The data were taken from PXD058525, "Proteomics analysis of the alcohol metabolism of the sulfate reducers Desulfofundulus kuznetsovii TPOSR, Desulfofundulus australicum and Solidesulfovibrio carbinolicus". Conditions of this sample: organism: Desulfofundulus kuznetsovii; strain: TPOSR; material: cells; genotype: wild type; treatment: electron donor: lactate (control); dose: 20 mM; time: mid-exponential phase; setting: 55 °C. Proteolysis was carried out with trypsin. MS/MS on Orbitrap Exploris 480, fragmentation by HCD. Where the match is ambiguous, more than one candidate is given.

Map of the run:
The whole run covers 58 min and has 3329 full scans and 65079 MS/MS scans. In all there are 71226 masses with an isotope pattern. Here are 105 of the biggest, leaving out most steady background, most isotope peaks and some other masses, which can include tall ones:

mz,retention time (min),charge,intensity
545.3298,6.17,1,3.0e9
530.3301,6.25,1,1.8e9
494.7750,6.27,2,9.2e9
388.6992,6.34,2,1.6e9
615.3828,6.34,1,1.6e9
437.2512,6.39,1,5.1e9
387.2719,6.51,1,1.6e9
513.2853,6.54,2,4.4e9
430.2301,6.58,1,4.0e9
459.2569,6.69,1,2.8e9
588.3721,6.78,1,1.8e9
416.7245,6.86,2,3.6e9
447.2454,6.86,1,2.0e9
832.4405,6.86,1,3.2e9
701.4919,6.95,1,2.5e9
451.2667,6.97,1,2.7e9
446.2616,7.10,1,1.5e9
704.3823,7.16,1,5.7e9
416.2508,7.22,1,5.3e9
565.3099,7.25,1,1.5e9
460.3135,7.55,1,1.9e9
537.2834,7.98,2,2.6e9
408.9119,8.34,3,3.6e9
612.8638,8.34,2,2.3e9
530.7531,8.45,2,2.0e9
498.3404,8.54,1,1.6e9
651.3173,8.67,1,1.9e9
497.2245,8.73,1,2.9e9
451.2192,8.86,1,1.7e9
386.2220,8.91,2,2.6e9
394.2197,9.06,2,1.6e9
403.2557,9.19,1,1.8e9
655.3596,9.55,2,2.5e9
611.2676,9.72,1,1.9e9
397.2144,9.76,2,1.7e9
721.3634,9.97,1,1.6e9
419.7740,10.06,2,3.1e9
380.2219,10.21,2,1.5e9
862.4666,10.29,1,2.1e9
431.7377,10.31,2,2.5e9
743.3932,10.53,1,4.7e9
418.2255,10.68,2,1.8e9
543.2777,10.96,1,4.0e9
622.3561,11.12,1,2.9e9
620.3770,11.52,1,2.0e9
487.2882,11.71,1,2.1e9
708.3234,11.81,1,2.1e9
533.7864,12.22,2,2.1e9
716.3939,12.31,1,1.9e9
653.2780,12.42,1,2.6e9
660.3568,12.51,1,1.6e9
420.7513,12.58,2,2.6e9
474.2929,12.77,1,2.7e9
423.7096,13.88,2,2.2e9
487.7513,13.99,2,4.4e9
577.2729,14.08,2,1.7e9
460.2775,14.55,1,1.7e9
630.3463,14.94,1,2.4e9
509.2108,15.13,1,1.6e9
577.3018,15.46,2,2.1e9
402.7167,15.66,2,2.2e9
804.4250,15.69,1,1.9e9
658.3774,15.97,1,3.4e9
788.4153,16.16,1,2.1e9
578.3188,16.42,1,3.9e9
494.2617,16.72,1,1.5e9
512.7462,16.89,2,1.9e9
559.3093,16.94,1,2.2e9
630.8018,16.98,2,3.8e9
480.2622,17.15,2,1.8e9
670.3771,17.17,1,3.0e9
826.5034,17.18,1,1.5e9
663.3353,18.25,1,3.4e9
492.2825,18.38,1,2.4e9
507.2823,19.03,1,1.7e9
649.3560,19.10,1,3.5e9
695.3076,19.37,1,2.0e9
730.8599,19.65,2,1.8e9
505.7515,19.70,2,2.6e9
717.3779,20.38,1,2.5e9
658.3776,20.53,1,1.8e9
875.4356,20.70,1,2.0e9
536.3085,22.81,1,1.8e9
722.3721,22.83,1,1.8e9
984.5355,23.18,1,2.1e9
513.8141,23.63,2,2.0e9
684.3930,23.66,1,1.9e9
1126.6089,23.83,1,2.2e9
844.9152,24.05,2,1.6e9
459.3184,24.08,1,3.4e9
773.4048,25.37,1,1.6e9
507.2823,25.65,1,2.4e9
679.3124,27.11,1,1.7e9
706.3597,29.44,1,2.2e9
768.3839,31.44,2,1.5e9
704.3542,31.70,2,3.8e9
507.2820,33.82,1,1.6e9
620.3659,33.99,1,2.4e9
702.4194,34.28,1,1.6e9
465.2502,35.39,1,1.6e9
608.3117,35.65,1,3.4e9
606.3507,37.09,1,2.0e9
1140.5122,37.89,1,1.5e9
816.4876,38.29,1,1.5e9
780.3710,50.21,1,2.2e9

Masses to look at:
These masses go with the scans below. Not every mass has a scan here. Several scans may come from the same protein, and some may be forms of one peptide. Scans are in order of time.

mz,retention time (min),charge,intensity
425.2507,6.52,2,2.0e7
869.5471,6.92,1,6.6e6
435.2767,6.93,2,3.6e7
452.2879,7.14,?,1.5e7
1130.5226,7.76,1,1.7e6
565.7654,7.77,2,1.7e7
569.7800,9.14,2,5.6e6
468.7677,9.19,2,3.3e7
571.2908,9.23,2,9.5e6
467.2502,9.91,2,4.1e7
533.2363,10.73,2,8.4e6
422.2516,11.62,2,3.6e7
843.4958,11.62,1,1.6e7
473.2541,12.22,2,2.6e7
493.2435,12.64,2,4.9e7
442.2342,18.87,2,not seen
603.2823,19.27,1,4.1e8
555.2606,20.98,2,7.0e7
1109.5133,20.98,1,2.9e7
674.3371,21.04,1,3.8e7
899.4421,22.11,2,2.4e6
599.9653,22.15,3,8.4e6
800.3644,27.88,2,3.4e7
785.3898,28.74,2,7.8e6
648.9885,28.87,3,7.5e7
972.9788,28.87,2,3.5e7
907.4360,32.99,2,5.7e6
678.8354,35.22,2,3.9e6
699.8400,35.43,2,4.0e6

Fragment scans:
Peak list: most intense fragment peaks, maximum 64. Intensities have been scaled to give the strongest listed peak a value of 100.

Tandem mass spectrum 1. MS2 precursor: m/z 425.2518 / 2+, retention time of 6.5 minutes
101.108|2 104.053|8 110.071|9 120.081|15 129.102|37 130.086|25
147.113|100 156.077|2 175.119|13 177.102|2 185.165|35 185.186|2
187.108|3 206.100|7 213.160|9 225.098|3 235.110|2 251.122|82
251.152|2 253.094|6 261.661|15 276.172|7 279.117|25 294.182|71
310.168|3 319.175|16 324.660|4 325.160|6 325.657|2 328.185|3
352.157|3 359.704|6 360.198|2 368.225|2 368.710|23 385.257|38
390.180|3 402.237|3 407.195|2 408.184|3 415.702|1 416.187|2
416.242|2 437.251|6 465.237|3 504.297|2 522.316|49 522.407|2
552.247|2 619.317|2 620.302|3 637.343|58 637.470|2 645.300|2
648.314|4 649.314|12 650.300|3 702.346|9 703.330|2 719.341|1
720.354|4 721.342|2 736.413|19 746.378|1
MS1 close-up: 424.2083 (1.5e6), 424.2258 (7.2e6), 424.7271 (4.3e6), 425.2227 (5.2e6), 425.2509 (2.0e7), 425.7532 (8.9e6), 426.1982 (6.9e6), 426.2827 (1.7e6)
Annotated peaks:
- 175.119: y1
- 385.257: y3
- 522.316: y4
- 261.661: y4++
- 637.343: y5
- 319.175: y5++
- 736.413: y6
- 368.710: y6++
- 213.160: b2
- 328.185: b3
- 310.168: y5-H2O++
- 359.704: y6-H2O++
- 360.198: y6-NH3++
- 185.165: a2
- 416.242: precursor-H2O++
- 110.071: H immonium
Call: IVDHPLR - good, 95%
From: Fumarate hydratase subunit alpha (SAMN02745219_00424, A0A1M6BKT2, Desulfofundulus thermosubterraneus)

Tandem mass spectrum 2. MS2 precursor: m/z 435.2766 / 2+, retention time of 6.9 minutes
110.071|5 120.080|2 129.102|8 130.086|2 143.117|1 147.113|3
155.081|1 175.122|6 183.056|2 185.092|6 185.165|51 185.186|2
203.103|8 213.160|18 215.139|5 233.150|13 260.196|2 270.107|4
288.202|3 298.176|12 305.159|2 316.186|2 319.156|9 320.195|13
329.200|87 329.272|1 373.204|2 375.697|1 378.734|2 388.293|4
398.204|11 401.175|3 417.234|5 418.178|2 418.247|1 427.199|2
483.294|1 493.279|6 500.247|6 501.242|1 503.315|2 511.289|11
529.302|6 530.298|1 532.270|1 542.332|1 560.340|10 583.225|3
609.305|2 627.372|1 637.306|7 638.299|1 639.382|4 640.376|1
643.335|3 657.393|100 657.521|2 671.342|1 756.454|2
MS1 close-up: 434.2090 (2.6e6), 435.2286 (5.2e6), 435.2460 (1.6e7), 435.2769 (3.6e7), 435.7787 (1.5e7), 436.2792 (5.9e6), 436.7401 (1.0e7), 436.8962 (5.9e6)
Annotated peaks:
- 147.113: y1
- 260.196: y2
- 388.293: y3
- 503.315: y4
- 560.340: y5
- 657.393: y6
- 329.200: y6++
- 378.734: y7++
- 213.160: b2
- 129.102: y1-H2O
- 130.086: y1-NH3
- 542.332: y5-H2O
- 639.382: y6-H2O
- 320.195: y6-H2O++
- 185.165: a2
- 155.081: int PG
- 270.107: int PGD
- 398.204: int PGDK
- 511.289: int PGDKL
Call: IVPGDKLK - firm, 98%
From: Fumarate hydratase subunit alpha (SAMN02745219_00424, A0A1M6BKT2, Desulfofundulus thermosubterraneus)

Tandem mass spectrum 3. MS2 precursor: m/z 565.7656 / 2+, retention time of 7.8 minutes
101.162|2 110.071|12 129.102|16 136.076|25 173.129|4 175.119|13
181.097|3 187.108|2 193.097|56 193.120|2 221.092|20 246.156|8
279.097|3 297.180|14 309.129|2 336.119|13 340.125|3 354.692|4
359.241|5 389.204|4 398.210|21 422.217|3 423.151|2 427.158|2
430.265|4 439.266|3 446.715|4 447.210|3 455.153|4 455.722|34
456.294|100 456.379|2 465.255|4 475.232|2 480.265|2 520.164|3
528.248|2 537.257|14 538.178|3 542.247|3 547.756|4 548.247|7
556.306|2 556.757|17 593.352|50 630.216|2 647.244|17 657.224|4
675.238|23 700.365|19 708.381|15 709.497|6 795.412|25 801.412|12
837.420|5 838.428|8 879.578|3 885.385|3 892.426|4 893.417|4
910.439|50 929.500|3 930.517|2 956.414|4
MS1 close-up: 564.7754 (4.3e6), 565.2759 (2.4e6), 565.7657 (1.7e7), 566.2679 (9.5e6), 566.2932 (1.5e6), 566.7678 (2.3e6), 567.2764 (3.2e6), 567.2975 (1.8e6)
Annotated peaks:
- 175.119: y1
- 246.156: y2
- 359.241: y3
- 456.294: y4
- 593.352: y5
- 297.180: y5++
- 708.381: y6
- 354.692: y6++
- 795.412: y7
- 398.210: y7++
- 910.439: y8
- 455.722: y8++
- 537.257: y9++
- 221.092: b2
- 336.119: b3
- 423.151: b4
- 538.178: b5
- 675.238: b6
- 956.414: b9
- 439.266: y4-NH3
- 389.204: y7-H2O++
- 892.426: y8-H2O
- 893.417: y8-NH3
- 446.715: y8-H2O++
- 447.210: y8-NH3++
- 528.248: y9-H2O++
- 520.164: b5-H2O
- 657.224: b6-H2O
- 193.097: a2
- 647.244: a6
- 556.757: precursor-H2O++
- 279.097: int YD
- 340.125: int SDH
- 455.153: int DSDH
- 110.071: H immonium
- 136.076: Y immonium
Call: GYDSDHPLAR - firm, 99%
From: methylmalonyl-CoA mutase (SAMN02745219_00420, A0A1M6BJS7, Desulfofundulus thermosubterraneus)

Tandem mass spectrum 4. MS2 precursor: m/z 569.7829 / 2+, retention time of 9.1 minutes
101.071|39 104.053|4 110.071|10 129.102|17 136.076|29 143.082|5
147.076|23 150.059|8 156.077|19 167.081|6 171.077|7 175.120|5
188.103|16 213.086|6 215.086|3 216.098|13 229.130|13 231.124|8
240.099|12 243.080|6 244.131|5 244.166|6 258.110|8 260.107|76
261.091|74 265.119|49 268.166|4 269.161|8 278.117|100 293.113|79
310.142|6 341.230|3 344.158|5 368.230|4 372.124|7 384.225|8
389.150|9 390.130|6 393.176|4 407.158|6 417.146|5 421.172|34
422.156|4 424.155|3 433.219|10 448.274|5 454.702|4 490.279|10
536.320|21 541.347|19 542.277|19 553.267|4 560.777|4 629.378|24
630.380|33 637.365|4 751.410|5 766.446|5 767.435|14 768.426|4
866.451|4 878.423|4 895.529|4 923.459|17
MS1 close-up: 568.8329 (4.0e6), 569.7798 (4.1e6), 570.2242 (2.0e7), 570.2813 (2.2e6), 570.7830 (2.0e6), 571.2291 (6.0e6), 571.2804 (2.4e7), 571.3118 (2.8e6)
Annotated peaks:
- 156.077: y1
- 269.161: y2
- 368.230: y3
- 536.320: y5
- 637.365: y6
- 751.410: y7
- 923.459: y9
- 216.098: b2
- 188.103: a2
- 560.777: precursor-H2O++
- 110.071: H immonium
Call: NTGDNTPAVIH - good, 90%
From: Fumarate hydratase subunit alpha (SAMN02745219_00424, A0A1M6BKT2, Desulfofundulus thermosubterraneus)

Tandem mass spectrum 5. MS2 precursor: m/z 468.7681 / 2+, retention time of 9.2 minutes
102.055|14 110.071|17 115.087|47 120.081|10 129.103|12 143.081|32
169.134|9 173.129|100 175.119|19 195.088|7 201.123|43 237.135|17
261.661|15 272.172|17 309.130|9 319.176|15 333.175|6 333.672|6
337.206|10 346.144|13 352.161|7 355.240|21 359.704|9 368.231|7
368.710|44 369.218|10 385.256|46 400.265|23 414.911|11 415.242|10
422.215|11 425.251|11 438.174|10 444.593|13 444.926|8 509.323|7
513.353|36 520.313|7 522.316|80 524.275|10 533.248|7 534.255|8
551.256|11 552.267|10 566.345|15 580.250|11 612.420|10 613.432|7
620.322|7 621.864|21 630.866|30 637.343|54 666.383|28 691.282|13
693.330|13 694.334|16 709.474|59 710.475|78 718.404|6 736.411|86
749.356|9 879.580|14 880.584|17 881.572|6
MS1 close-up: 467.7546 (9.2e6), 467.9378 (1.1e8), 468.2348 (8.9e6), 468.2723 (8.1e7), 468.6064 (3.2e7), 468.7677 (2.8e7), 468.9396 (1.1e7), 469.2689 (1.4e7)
Against scan 1, this peptide measures about 87.03 Da heavier. The peaks in common include that scan's y1, y3, y4, y4++, y5, y5++, y6 and y6++.
Annotated peaks:
- 175.119: y1
- 385.256: y3
- 522.316: y4
- 261.661: y4++
- 637.343: y5
- 319.176: y5++
- 736.411: y6
- 368.710: y6++
- 425.251: y7++
- 201.123: b2
- 368.231: y3-NH3
- 620.322: y5-NH3
- 718.404: y6-H2O
- 359.704: y6-H2O++
- 173.129: a2
- 352.161: int VDH
- 110.071: H immonium
Call: SIVDHPLR - firm, 99%
From: Fumarate hydratase subunit alpha (SAMN02745219_00424, A0A1M6BKT2, Desulfofundulus thermosubterraneus)

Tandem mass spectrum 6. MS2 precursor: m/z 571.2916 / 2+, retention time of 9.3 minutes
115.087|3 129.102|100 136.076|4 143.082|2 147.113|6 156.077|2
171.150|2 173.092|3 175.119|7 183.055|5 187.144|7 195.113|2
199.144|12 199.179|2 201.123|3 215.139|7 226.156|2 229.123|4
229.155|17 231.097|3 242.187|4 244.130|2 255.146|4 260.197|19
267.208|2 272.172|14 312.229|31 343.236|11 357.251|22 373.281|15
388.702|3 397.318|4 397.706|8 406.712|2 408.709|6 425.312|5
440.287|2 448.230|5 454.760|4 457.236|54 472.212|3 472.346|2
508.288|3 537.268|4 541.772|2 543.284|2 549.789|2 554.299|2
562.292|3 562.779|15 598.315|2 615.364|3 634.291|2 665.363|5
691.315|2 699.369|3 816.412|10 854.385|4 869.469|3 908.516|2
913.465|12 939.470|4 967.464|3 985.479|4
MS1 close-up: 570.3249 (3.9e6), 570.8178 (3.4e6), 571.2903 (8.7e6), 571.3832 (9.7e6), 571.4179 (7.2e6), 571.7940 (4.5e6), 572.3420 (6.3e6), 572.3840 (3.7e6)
Annotated peaks:
- 175.119: y1
- 508.288: y4
- 985.479: y8
- 634.291: b5
- 691.315: b6
- 854.385: b7
- 967.464: b8
- 939.470: a8
- 562.292: precursor-H2O++
- 562.779: precursor-NH3++
- 136.076: Y immonium
Call: RGYQEGYLR - good, 90%
From: Fumarate hydratase subunit alpha (SAMN02745219_00424, A0A1M6BKT2, Desulfofundulus thermosubterraneus)

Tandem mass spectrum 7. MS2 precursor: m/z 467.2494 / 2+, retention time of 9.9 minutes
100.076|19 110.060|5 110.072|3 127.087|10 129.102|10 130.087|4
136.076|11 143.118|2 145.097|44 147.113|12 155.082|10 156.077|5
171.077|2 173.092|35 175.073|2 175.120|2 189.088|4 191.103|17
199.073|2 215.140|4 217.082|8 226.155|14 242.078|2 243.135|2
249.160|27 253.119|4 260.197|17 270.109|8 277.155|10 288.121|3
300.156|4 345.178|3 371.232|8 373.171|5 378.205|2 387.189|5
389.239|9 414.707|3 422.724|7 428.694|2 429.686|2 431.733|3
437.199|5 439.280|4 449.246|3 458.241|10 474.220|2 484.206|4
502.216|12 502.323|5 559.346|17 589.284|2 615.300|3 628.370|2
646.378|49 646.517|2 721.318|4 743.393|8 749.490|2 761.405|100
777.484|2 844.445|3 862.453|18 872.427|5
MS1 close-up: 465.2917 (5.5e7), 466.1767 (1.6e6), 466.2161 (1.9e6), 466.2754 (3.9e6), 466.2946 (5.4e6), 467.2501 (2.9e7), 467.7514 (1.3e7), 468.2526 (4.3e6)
Annotated peaks:
- 147.113: y1
- 260.197: y2
- 389.239: y3
- 502.323: y4
- 559.346: y5
- 646.378: y6
- 761.405: y7
- 862.453: y8
- 431.733: y8++
- 173.092: b2
- 288.121: b3
- 129.102: y1-H2O
- 130.087: y1-NH3
- 371.232: y3-H2O
- 628.370: y6-H2O
- 743.393: y7-H2O
- 844.445: y8-H2O
- 422.724: y8-H2O++
- 155.082: b2-H2O
- 270.109: b3-H2O
- 145.097: a2
- 458.241: precursor-H2O++
- 189.088: int TD-CO
- 199.073: int TD-H2O
- 215.140: int IE-CO
- 217.082: int TD
- 243.135: int IE
- 300.156: int GIE
- 373.171: int DSGI
- 387.189: int SGIE
Call: ATDSGIEIK - firm, 99%
From: methylmalonyl-CoA mutase (SAMN02745219_00420, A0A1M6BJS7, Desulfofundulus thermosubterraneus)

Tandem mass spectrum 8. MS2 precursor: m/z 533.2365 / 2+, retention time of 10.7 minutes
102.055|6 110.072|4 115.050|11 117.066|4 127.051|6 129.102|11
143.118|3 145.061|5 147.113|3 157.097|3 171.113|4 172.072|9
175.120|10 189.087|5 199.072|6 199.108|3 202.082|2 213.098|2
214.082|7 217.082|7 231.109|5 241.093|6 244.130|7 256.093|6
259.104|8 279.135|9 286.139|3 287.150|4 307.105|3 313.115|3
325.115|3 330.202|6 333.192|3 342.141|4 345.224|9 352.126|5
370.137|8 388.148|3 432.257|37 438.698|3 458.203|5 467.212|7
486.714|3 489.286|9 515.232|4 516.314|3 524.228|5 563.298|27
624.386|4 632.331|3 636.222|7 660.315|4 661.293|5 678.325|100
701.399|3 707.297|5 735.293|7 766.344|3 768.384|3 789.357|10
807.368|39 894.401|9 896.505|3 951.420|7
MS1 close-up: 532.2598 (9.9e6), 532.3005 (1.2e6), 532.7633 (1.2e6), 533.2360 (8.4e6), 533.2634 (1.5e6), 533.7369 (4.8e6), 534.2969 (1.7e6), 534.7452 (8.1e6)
Annotated peaks:
- 175.120: y1
- 345.224: y3
- 432.257: y4
- 563.298: y5
- 678.325: y6
- 807.368: y7
- 894.401: y8
- 951.420: y9
- 115.050: b2
- 172.072: b3
- 259.104: b4
- 388.148: b5
- 660.315: y6-H2O
- 661.293: y6-NH3
- 789.357: y7-H2O
- 438.698: y8-H2O++
- 467.212: y9-H2O++
- 241.093: b4-H2O
- 370.137: b5-H2O
- 231.109: a4
- 524.228: precursor-H2O++
- 117.066: int GS-CO
- 127.051: int GS-H2O
- 143.118: int GL-CO
- 145.061: int GS
- 171.113: int GL
- 189.087: int SE-CO
- 199.072: int SE-H2O
- 202.082: int GGS
- 217.082: int SE
- 102.055: E immonium
Call: GGGSEN[Deamidated]MSGLR - fair, 65%; GGGSEN[Deamidated]MSGIR - speculative, 30%
From: Fumarate hydratase subunit alpha (SAMN02745219_00424, A0A1M6BKT2, Desulfofundulus thermosubterraneus)

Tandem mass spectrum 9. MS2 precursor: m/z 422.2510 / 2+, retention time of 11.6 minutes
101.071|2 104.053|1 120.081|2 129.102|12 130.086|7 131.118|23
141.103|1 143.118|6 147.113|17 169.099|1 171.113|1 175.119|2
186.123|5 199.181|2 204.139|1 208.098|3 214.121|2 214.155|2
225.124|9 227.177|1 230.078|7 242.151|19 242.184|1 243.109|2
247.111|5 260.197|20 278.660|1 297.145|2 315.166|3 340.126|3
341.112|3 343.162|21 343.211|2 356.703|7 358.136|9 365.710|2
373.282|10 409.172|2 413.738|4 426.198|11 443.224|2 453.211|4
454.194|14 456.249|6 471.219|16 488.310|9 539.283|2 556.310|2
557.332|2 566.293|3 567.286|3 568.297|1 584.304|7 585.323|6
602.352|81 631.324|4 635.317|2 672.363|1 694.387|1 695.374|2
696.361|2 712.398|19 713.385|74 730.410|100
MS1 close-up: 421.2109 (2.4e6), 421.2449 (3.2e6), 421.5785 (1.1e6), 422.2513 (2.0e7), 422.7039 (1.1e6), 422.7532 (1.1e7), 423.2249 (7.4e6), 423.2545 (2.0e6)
Annotated peaks:
- 147.113: y1
- 260.197: y2
- 373.282: y3
- 488.310: y4
- 602.352: y5
- 730.410: y6
- 365.710: y6++
- 242.151: b2
- 471.219: b4
- 584.304: b5
- 129.102: y1-H2O
- 130.086: y1-NH3
- 585.323: y5-NH3
- 712.398: y6-H2O
- 713.385: y6-NH3
- 356.703: y6-H2O++
- 225.124: b2-NH3
- 453.211: b4-H2O
- 454.194: b4-NH3
- 566.293: b5-H2O
- 214.155: a2
- 443.224: a4
- 556.310: a5
- 413.738: precursor-NH3++
- 199.181: int IL-CO
- 227.177: int IL
- 230.078: int ND
- 243.109: int QN
- 343.162: int NDI
- 358.136: int QND
- 456.249: int NDIL
- 101.071: Q immonium
Call: IQNDILK - firm, 99%
From: methylmalonyl-CoA mutase (SAMN02745219_00420, A0A1M6BJS7, Desulfofundulus thermosubterraneus)

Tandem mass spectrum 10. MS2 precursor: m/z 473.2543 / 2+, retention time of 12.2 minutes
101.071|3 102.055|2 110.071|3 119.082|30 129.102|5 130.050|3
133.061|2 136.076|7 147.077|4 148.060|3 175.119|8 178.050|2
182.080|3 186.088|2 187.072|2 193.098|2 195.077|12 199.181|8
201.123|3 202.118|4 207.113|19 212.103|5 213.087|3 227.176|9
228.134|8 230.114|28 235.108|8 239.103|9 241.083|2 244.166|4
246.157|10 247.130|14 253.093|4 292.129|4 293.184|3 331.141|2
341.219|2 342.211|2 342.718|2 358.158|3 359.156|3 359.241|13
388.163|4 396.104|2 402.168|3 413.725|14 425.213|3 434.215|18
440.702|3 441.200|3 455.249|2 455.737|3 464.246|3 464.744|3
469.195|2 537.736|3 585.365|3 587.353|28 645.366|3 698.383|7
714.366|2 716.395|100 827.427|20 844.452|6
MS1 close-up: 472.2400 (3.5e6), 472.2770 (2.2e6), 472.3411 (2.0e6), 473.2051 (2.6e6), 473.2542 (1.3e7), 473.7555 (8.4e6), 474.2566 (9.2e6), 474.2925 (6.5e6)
Annotated peaks:
- 175.119: y1
- 246.157: y2
- 359.241: y3
- 587.353: y5
- 716.395: y6
- 844.452: y7
- 230.114: b2
- 359.156: b3
- 342.211: y3-NH3
- 698.383: y6-H2O
- 827.427: y7-NH3
- 413.725: y7-H2O++
- 212.103: b2-H2O
- 213.087: b2-NH3
- 202.118: a2
- 464.246: precursor-H2O++
- 464.744: precursor-NH3++
- 199.181: int LL-CO
- 227.176: int LL
- 101.071: Q immonium
- 102.055: E immonium
Call: TQEDLLAR - good, 95%
From: Ribonuclease VapC (vapC, A0A1M6AFF5, Desulfofundulus thermosubterraneus)

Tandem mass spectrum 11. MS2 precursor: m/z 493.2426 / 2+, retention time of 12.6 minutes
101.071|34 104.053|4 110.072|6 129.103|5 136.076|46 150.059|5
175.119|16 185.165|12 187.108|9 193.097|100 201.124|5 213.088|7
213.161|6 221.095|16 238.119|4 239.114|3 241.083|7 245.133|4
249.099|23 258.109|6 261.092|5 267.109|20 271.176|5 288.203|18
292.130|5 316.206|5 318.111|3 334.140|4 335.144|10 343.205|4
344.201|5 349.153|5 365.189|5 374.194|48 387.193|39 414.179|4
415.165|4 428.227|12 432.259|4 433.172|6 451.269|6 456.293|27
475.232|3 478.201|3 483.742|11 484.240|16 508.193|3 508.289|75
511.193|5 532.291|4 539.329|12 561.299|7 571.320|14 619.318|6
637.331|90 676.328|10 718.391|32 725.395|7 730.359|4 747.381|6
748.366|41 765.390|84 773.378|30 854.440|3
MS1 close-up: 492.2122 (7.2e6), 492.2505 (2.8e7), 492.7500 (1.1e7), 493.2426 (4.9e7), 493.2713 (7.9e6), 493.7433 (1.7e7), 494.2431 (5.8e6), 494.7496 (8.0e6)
Annotated peaks:
- 175.119: y1
- 288.203: y2
- 451.269: y3
- 508.289: y4
- 637.331: y5
- 765.390: y6
- 221.095: b2
- 349.153: b3
- 271.176: y2-NH3
- 619.318: y5-H2O
- 747.381: y6-H2O
- 748.366: y6-NH3
- 374.194: y6-H2O++
- 193.097: a2
- 484.240: precursor-H2O++
- 258.109: int QE
- 292.130: int YQ
- 101.071: Q immonium
- 136.076: Y immonium
Call: GYQEGYLR - firm, 99%
From: Fumarate hydratase subunit alpha (SAMN02745219_00424, A0A1M6BKT2, Desulfofundulus thermosubterraneus)

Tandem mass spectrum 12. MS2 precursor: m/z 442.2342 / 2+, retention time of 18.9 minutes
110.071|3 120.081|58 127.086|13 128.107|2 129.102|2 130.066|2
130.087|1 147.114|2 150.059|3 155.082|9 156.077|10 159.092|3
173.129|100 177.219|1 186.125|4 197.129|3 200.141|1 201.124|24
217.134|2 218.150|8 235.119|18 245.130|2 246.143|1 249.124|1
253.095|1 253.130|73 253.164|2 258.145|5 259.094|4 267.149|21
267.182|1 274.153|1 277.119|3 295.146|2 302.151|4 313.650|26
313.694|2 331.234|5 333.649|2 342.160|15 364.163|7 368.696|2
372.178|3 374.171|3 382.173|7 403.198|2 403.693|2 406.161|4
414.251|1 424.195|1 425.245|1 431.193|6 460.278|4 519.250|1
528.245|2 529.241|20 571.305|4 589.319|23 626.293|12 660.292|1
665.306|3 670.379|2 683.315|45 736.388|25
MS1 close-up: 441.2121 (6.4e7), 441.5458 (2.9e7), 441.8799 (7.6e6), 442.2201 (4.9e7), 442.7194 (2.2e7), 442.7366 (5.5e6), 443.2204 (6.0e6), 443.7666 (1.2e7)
Annotated peaks:
- 147.114: y1
- 218.150: y2
- 331.234: y3
- 460.278: y4
- 589.319: y5
- 736.388: y6
- 368.696: y6++
- 295.146: b2
- 129.102: y1-H2O
- 130.087: y1-NH3
- 200.141: y2-H2O
- 201.124: y2-NH3
- 571.305: y5-H2O
- 267.149: a2
- 372.178: int EEI
- 406.161: int FEE
- 120.081: F immonium
Call: FFEEIAK - firm, 99%
From: methylmalonyl-CoA mutase (SAMN02745219_00420, A0A1M6BJS7, Desulfofundulus thermosubterraneus)

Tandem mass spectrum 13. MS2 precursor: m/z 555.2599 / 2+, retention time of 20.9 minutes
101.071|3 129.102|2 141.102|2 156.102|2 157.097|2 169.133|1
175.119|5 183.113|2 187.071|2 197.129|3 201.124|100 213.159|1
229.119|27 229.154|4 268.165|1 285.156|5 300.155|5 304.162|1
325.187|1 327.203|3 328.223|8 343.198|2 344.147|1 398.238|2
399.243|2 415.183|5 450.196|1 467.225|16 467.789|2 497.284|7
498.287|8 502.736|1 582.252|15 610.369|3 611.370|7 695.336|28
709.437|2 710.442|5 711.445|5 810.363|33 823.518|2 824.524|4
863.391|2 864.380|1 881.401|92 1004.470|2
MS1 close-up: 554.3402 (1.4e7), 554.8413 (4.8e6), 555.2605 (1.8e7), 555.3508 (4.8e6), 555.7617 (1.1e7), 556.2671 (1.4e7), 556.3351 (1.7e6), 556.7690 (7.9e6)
Annotated peaks:
- 175.119: y1
- 304.162: y2
- 467.225: y3
- 582.252: y4
- 695.336: y5
- 810.363: y6
- 881.401: y7
- 229.119: b2
- 300.155: b3
- 415.183: b4
- 450.196: y3-NH3
- 863.391: y7-H2O
- 864.380: y7-NH3
- 201.124: a2
- 187.071: int AD
- 344.147: int DLD
Call: DIADLDYER - firm, 99%
From: methylmalonyl-CoA mutase (SAMN02745219_00420, A0A1M6BJS7, Desulfofundulus thermosubterraneus)

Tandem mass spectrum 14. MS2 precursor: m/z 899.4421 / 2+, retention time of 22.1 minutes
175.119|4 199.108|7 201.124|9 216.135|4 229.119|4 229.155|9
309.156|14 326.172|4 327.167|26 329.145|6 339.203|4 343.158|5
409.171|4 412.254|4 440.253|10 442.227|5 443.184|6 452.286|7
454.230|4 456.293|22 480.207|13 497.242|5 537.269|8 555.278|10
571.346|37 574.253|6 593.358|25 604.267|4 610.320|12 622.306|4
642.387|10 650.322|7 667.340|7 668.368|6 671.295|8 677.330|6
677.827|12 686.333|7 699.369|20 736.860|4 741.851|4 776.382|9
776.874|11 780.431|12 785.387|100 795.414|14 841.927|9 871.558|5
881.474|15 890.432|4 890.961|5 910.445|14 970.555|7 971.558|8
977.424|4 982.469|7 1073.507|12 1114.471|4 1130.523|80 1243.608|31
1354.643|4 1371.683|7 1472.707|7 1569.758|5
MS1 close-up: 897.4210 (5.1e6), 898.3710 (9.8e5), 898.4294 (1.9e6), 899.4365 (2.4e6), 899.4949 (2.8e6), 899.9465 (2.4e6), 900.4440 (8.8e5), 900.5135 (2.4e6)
Compared with scan 3, this peptide measures about 667.35 Da heavier. Recurring here: scan 3's y1, y4, y5, y7 and y8.
Annotated peaks:
- 175.119: y1
- 456.293: y4
- 593.358: y5
- 795.414: y7
- 910.445: y8
- 1073.507: y9
- 1130.523: y10
- 1243.608: y11
- 622.306: y11++
- 1371.683: y12
- 686.333: y12++
- 1472.707: y13
- 736.860: y13++
- 1569.758: y14
- 785.387: y14++
- 841.927: y15++
- 229.119: b2
- 326.172: b3
- 555.278: b5
- 668.368: b6
- 776.874: b14++
- 1354.643: y12-NH3
- 677.330: y12-H2O++
- 677.827: y12-NH3++
- 776.382: y14-H2O++
- 537.269: b5-H2O
- 201.124: a2
- 890.432: precursor-H2O++
- 199.108: int PT
- 309.156: int PTQ-H2O
- 327.167: int PTQ
- 440.253: int LPTQ
Call: DLPTQIGYDSDHPLAR - firm, 99%
From: methylmalonyl-CoA mutase (SAMN02745219_00420, A0A1M6BJS7, Desulfofundulus thermosubterraneus)

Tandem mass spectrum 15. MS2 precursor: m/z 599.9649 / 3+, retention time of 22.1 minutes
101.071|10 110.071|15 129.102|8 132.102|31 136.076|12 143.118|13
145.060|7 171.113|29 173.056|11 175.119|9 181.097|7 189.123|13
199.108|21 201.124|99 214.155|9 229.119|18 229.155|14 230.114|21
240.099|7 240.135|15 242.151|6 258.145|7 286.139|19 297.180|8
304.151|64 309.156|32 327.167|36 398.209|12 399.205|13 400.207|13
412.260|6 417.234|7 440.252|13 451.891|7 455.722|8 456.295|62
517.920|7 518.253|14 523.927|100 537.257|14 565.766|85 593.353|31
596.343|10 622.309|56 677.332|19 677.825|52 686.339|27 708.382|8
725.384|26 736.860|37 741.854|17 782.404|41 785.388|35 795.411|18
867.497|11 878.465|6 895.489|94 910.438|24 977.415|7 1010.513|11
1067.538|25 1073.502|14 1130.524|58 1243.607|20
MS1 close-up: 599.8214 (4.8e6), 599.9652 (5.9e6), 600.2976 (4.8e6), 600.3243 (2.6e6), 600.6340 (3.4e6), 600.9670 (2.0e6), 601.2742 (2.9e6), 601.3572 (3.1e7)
Same neutral mass as scan 14, in a different charge state and at about the same time. Recurring here: scan 14's y8, y9, y10, y11, y11++, y12++, y13++ and y14++.
Annotated peaks:
- 175.119: y1
- 456.295: y4
- 593.353: y5
- 297.180: y5++
- 708.382: y6
- 795.411: y7
- 398.209: y7++
- 910.438: y8
- 455.722: y8++
- 1073.502: y9
- 537.257: y9++
- 1130.524: y10
- 565.766: y10++
- 1243.607: y11
- 622.309: y11++
- 686.339: y12++
- 736.860: y13++
- 785.388: y14++
- 523.927: y14+++
- 229.119: b2
- 725.384: b7
- 677.332: y12-H2O++
- 677.825: y12-NH3++
- 201.124: a2
- 143.118: int IG-CO
- 171.113: int IG
- 181.097: int PT-H2O
- 199.108: int PT
- 214.155: int QI-CO
- 230.114: int TQ
- 242.151: int QI
- 309.156: int PTQ-H2O
- 327.167: int PTQ
- 440.252: int LPTQ
- 101.071: Q immonium
- 110.071: H immonium
- 136.076: Y immonium
Call: DLPTQIGYDSDHPLAR - firm, 99%
From: methylmalonyl-CoA mutase (SAMN02745219_00420, A0A1M6BJS7, Desulfofundulus thermosubterraneus)

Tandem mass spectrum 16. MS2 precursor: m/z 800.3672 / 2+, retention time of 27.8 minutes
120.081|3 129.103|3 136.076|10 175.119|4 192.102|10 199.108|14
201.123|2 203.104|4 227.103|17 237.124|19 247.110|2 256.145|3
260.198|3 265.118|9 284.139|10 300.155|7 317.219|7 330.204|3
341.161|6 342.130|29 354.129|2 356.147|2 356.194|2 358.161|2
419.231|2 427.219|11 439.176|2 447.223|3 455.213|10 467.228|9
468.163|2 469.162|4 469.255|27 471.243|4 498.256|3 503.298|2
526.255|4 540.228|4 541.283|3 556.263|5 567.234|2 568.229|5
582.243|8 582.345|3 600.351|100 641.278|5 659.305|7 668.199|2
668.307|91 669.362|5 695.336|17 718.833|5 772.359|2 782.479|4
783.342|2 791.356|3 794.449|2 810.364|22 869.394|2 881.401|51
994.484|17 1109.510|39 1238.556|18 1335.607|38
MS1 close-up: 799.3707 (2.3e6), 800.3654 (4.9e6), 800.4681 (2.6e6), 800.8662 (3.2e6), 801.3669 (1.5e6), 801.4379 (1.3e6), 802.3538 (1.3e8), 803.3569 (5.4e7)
Compared with scan 13, this peptide measures about 490.21 Da heavier. Shared peaks include scan 13's y1, y3, y5, y6 and y7.
Annotated peaks:
- 175.119: y1
- 467.228: y3
- 695.336: y5
- 810.364: y6
- 881.401: y7
- 994.484: y8
- 1109.510: y9
- 1238.556: y10
- 1335.607: y11
- 668.307: y11++
- 718.833: y12++
- 265.118: b2
- 659.305: y11-H2O++
- 247.110: b2-H2O
- 772.359: b7-H2O
- 237.124: a2
- 791.356: precursor-H2O++
- 199.108: int TP
- 227.103: int PE
- 300.155: int DIA
- 342.130: int PED
- 358.161: int EDI
- 455.213: int PEDI
- 526.255: int PEDIA
- 641.278: int PEDIAD
- 136.076: Y immonium
Call: YTPEDIADLDYER - firm, 99%
From: methylmalonyl-CoA mutase (SAMN02745219_00420, A0A1M6BJS7, Desulfofundulus thermosubterraneus)

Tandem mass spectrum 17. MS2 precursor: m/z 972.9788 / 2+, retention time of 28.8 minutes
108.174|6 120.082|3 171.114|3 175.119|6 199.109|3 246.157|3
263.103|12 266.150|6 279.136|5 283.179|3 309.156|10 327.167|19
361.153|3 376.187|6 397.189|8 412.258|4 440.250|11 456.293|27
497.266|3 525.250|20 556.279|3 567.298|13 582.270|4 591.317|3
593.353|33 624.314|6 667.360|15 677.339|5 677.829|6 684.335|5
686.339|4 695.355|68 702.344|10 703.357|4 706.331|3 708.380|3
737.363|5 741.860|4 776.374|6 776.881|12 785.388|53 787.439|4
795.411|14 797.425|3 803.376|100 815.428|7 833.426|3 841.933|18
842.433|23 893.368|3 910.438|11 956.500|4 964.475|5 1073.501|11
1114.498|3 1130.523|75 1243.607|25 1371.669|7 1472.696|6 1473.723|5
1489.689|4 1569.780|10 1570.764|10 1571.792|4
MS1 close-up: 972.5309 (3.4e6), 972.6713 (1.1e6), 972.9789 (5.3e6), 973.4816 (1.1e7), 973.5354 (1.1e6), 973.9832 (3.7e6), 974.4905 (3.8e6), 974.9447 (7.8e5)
Relative to scan 15, this peptide measures about 147.07 Da heavier. The peaks in common include that scan's y6, y7, y8, y9, y10, y11, y12++ and y14++. Shifted by that mass: that scan's b2 to 376.187 (b3 here).
Annotated peaks:
- 175.119: y1
- 246.157: y2
- 456.293: y4
- 593.353: y5
- 708.380: y6
- 795.411: y7
- 910.438: y8
- 1073.501: y9
- 1130.523: y10
- 1243.607: y11
- 1371.669: y12
- 686.339: y12++
- 1569.780: y14
- 785.388: y14++
- 841.933: y15++
- 263.103: b2
- 376.187: b3
- 702.344: b6
- 815.428: b7
- 677.339: y12-H2O++
- 677.829: y12-NH3++
- 776.374: y14-H2O++
- 776.881: y14-NH3++
- 556.279: b5-H2O
- 684.335: b6-H2O
- 797.425: b7-H2O
- 787.439: a7
- 171.114: int IG
- 199.109: int PT
- 309.156: int PTQ-H2O
- 327.167: int PTQ
- 440.250: int LPTQ
- 120.082: F immonium
- 842.433: y15++ isotope
Call: FDLPTQIGYDSDHPLAR - firm, 99%
From: methylmalonyl-CoA mutase (SAMN02745219_00420, A0A1M6BJS7, Desulfofundulus thermosubterraneus)

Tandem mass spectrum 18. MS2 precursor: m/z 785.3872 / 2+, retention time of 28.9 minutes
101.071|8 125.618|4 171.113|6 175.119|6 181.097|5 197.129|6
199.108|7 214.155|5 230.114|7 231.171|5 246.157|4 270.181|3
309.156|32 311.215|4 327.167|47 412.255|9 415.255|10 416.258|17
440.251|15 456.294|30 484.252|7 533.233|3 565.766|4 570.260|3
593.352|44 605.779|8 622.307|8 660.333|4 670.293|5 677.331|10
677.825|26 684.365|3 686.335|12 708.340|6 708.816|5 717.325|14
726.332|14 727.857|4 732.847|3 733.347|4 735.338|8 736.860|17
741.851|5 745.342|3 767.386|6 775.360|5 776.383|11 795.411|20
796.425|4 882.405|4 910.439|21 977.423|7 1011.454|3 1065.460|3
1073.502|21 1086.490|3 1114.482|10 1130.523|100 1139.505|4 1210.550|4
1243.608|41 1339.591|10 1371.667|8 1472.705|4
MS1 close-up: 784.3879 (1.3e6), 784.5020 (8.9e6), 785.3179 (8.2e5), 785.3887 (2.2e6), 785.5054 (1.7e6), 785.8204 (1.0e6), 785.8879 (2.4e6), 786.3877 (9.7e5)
Compared with scan 14, the neutral mass is about 228.11 Da lighter. Recurring here: scan 14's y9, y10, y11, y11++, y12, y12++, y13 and y13++. Shifted by that mass: scan 14's b5 to 327.167 (b3 here), b6 to 440.251 (b4 here).
Annotated peaks:
- 175.119: y1
- 246.157: y2
- 456.294: y4
- 593.352: y5
- 795.411: y7
- 910.439: y8
- 1073.502: y9
- 1130.523: y10
- 565.766: y10++
- 1243.608: y11
- 622.307: y11++
- 1371.667: y12
- 686.335: y12++
- 1472.705: y13
- 736.860: y13++
- 199.108: b2
- 327.167: b3
- 440.251: b4
- 660.333: b6
- 775.360: b7
- 977.423: b9
- 1114.482: b10
- 677.331: y12-H2O++
- 677.825: y12-NH3++
- 727.857: y13-H2O++
- 181.097: b2-H2O
- 309.156: b3-H2O
- 171.113: a2
- 412.255: a4
- 1086.490: a10
- 776.383: precursor-H2O++
- 230.114: int TQ
- 101.071: Q immonium
Call: PTQIGYDSDHPLAR - firm, 99%
From: methylmalonyl-CoA mutase (SAMN02745219_00420, A0A1M6BJS7, Desulfofundulus thermosubterraneus)

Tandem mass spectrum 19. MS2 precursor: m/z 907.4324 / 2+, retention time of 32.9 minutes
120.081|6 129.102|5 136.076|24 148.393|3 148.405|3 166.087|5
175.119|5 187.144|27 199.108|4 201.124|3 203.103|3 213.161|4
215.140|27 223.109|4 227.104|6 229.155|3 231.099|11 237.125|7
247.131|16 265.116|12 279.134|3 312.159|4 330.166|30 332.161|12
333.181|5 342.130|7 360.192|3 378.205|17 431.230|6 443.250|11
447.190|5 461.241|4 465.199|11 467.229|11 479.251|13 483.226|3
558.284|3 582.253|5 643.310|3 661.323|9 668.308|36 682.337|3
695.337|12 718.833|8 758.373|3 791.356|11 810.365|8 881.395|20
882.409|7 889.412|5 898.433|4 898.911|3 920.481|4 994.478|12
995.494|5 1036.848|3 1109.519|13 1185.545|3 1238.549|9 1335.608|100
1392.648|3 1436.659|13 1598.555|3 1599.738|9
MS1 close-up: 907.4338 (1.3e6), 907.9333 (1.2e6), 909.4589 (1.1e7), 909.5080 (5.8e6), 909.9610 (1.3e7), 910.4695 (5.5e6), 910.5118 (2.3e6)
Against scan 16, the neutral mass is about 214.13 Da heavier. Recurring here: scan 16's y6, y7, y8, y9, y10, y11, y11++ and y12++. Shifted by that mass: scan 16's b2 to 479.251 (b4 here).
Annotated peaks:
- 175.119: y1
- 467.229: y3
- 582.253: y4
- 695.337: y5
- 810.365: y6
- 881.395: y7
- 994.478: y8
- 1109.519: y9
- 1238.549: y10
- 1335.608: y11
- 668.308: y11++
- 1436.659: y12
- 718.833: y12++
- 215.140: b2
- 378.205: b3
- 479.251: b4
- 791.356: y13-H2O++
- 360.192: b3-H2O
- 461.241: b4-H2O
- 187.144: a2
- 898.433: precursor-H2O++
- 898.911: precursor-NH3++
- 199.108: int TP
- 227.104: int PE
- 342.130: int PED
- 136.076: Y immonium
Call: TLYTPEDIADLDYER - firm, 99%
From: methylmalonyl-CoA mutase (SAMN02745219_00420, A0A1M6BJS7, Desulfofundulus thermosubterraneus)

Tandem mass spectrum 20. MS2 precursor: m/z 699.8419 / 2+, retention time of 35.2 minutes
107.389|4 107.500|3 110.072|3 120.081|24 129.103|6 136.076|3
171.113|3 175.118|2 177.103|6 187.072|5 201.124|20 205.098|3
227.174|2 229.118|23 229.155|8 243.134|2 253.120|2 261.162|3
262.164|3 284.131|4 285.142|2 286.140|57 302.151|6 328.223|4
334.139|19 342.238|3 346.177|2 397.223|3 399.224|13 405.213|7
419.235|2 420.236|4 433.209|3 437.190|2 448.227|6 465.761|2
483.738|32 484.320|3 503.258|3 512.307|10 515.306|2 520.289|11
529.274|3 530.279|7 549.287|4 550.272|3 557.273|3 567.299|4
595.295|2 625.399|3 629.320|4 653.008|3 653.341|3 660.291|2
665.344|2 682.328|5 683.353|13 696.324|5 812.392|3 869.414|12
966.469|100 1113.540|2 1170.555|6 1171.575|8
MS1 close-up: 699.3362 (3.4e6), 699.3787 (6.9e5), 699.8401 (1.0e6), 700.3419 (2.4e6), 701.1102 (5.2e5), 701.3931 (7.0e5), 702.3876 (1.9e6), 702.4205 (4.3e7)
Annotated peaks:
- 175.118: y1
- 520.289: y4
- 683.353: y5
- 812.392: y6
- 869.414: y7
- 966.469: y8
- 483.738: y8++
- 1113.540: y9
- 557.273: y9++
- 1170.555: y10
- 229.118: b2
- 286.140: b3
- 433.209: b4
- 503.258: y4-NH3
- 665.344: y5-H2O
- 201.124: a2
- 405.213: a4
- 171.113: int LG
- 177.103: int GF-CO
- 187.072: int GE
- 205.098: int GF
- 302.151: int GFP
- 346.177: int PFT
- 120.081: F immonium
- 136.076: Y immonium
Call: DLGFPGEYPFTR - firm, 99%
From: a variant or close relative of methylmalonyl-CoA mutase (SAMN02745219_00420, A0A1M6BJS7, Desulfofundulus thermosubterraneus)

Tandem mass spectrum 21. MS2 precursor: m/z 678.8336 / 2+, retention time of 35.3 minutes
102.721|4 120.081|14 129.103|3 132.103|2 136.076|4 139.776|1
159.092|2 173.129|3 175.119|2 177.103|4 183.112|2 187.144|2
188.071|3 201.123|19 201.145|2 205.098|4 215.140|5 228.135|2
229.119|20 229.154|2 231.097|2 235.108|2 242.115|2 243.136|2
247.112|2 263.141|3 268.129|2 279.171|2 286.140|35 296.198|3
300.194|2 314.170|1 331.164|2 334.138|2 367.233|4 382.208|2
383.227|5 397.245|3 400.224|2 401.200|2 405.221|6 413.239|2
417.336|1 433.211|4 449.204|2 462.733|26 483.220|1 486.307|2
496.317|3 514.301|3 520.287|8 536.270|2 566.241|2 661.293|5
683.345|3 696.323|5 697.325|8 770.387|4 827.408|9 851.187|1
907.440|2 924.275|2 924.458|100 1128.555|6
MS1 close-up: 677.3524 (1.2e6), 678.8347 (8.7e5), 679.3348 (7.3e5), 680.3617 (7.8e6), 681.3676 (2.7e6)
Annotated peaks:
- 175.119: y1
- 520.287: y4
- 683.345: y5
- 770.387: y6
- 827.408: y7
- 924.458: y8
- 462.733: y8++
- 536.270: y9++
- 1128.555: y10
- 229.119: b2
- 286.140: b3
- 433.211: b4
- 405.221: y3-H2O
- 907.440: y8-NH3
- 268.129: b3-H2O
- 201.123: a2
- 177.103: int GF-CO
- 205.098: int GF
- 242.115: int PGS
- 120.081: F immonium
- 136.076: Y immonium
Call: DLGFPGSYPFTR - firm, 99%
From: methylmalonyl-CoA mutase (SAMN02745219_00420, A0A1M6BJS7, Desulfofundulus thermosubterraneus)

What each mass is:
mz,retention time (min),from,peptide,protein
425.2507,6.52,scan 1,IVDHPLR,Fumarate hydratase subunit alpha (A0A1M6BKT2)
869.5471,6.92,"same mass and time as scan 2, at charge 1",IVPGDKLK,Fumarate hydratase subunit alpha (A0A1M6BKT2)
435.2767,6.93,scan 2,IVPGDKLK,Fumarate hydratase subunit alpha (A0A1M6BKT2)
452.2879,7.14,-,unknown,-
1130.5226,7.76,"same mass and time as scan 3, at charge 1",GYDSDHPLAR,methylmalonyl-CoA mutase (A0A1M6BJS7)
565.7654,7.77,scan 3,GYDSDHPLAR,methylmalonyl-CoA mutase (A0A1M6BJS7)
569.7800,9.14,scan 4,NTGDNTPAVIH,Fumarate hydratase subunit alpha (A0A1M6BKT2)
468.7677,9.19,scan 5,SIVDHPLR,Fumarate hydratase subunit alpha (A0A1M6BKT2)
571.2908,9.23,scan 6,RGYQEGYLR,Fumarate hydratase subunit alpha (A0A1M6BKT2)
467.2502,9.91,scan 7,ATDSGIEIK,methylmalonyl-CoA mutase (A0A1M6BJS7)
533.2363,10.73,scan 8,GGGSEN[Deamidated]MSGLR (I or L uncertain),Fumarate hydratase subunit alpha (A0A1M6BKT2)
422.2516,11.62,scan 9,IQNDILK,methylmalonyl-CoA mutase (A0A1M6BJS7)
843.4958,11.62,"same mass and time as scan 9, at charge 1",IQNDILK,methylmalonyl-CoA mutase (A0A1M6BJS7)
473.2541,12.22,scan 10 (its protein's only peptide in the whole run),TQEDLLAR,vapC (rests on one peptide)
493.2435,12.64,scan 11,GYQEGYLR,Fumarate hydratase subunit alpha (A0A1M6BKT2)
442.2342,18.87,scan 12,FFEEIAK,methylmalonyl-CoA mutase (A0A1M6BJS7)
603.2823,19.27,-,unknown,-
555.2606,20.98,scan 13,DIADLDYER,methylmalonyl-CoA mutase (A0A1M6BJS7)
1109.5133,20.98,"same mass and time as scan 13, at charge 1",DIADLDYER,methylmalonyl-CoA mutase (A0A1M6BJS7)
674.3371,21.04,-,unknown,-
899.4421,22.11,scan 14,DLPTQIGYDSDHPLAR,methylmalonyl-CoA mutase (A0A1M6BJS7)
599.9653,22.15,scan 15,DLPTQIGYDSDHPLAR,methylmalonyl-CoA mutase (A0A1M6BJS7)
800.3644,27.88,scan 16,YTPEDIADLDYER,methylmalonyl-CoA mutase (A0A1M6BJS7)
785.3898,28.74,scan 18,PTQIGYDSDHPLAR,methylmalonyl-CoA mutase (A0A1M6BJS7)
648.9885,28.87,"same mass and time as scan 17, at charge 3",FDLPTQIGYDSDHPLAR,methylmalonyl-CoA mutase (A0A1M6BJS7)
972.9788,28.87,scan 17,FDLPTQIGYDSDHPLAR,methylmalonyl-CoA mutase (A0A1M6BJS7)
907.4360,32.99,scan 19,TLYTPEDIADLDYER,methylmalonyl-CoA mutase (A0A1M6BJS7)
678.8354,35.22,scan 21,DLGFPGSYPFTR,methylmalonyl-CoA mutase (A0A1M6BJS7)
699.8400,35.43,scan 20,DLGFPGEYPFTR,a variant or close relative of methylmalonyl-CoA mutase (A0A1M6BJS7)

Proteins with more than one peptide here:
- Scans 1, 2, 4, 5, 6, 8 and 11: 7 peptides of Fumarate hydratase subunit alpha (SAMN02745219_00424, A0A1M6BKT2, Desulfofundulus thermosubterraneus). These scans cover residues 99-107, 109-116, 119-129, 132-139 and 146-156 of its 280 residues.
- Scans 3, 7, 9, 12, 13, 14, 15, 16, 17, 18, 19, 20 and 21: 12 peptides of methylmalonyl-CoA mutase (SAMN02745219_00420, A0A1M6BJS7, Desulfofundulus thermosubterraneus) or of its close relatives.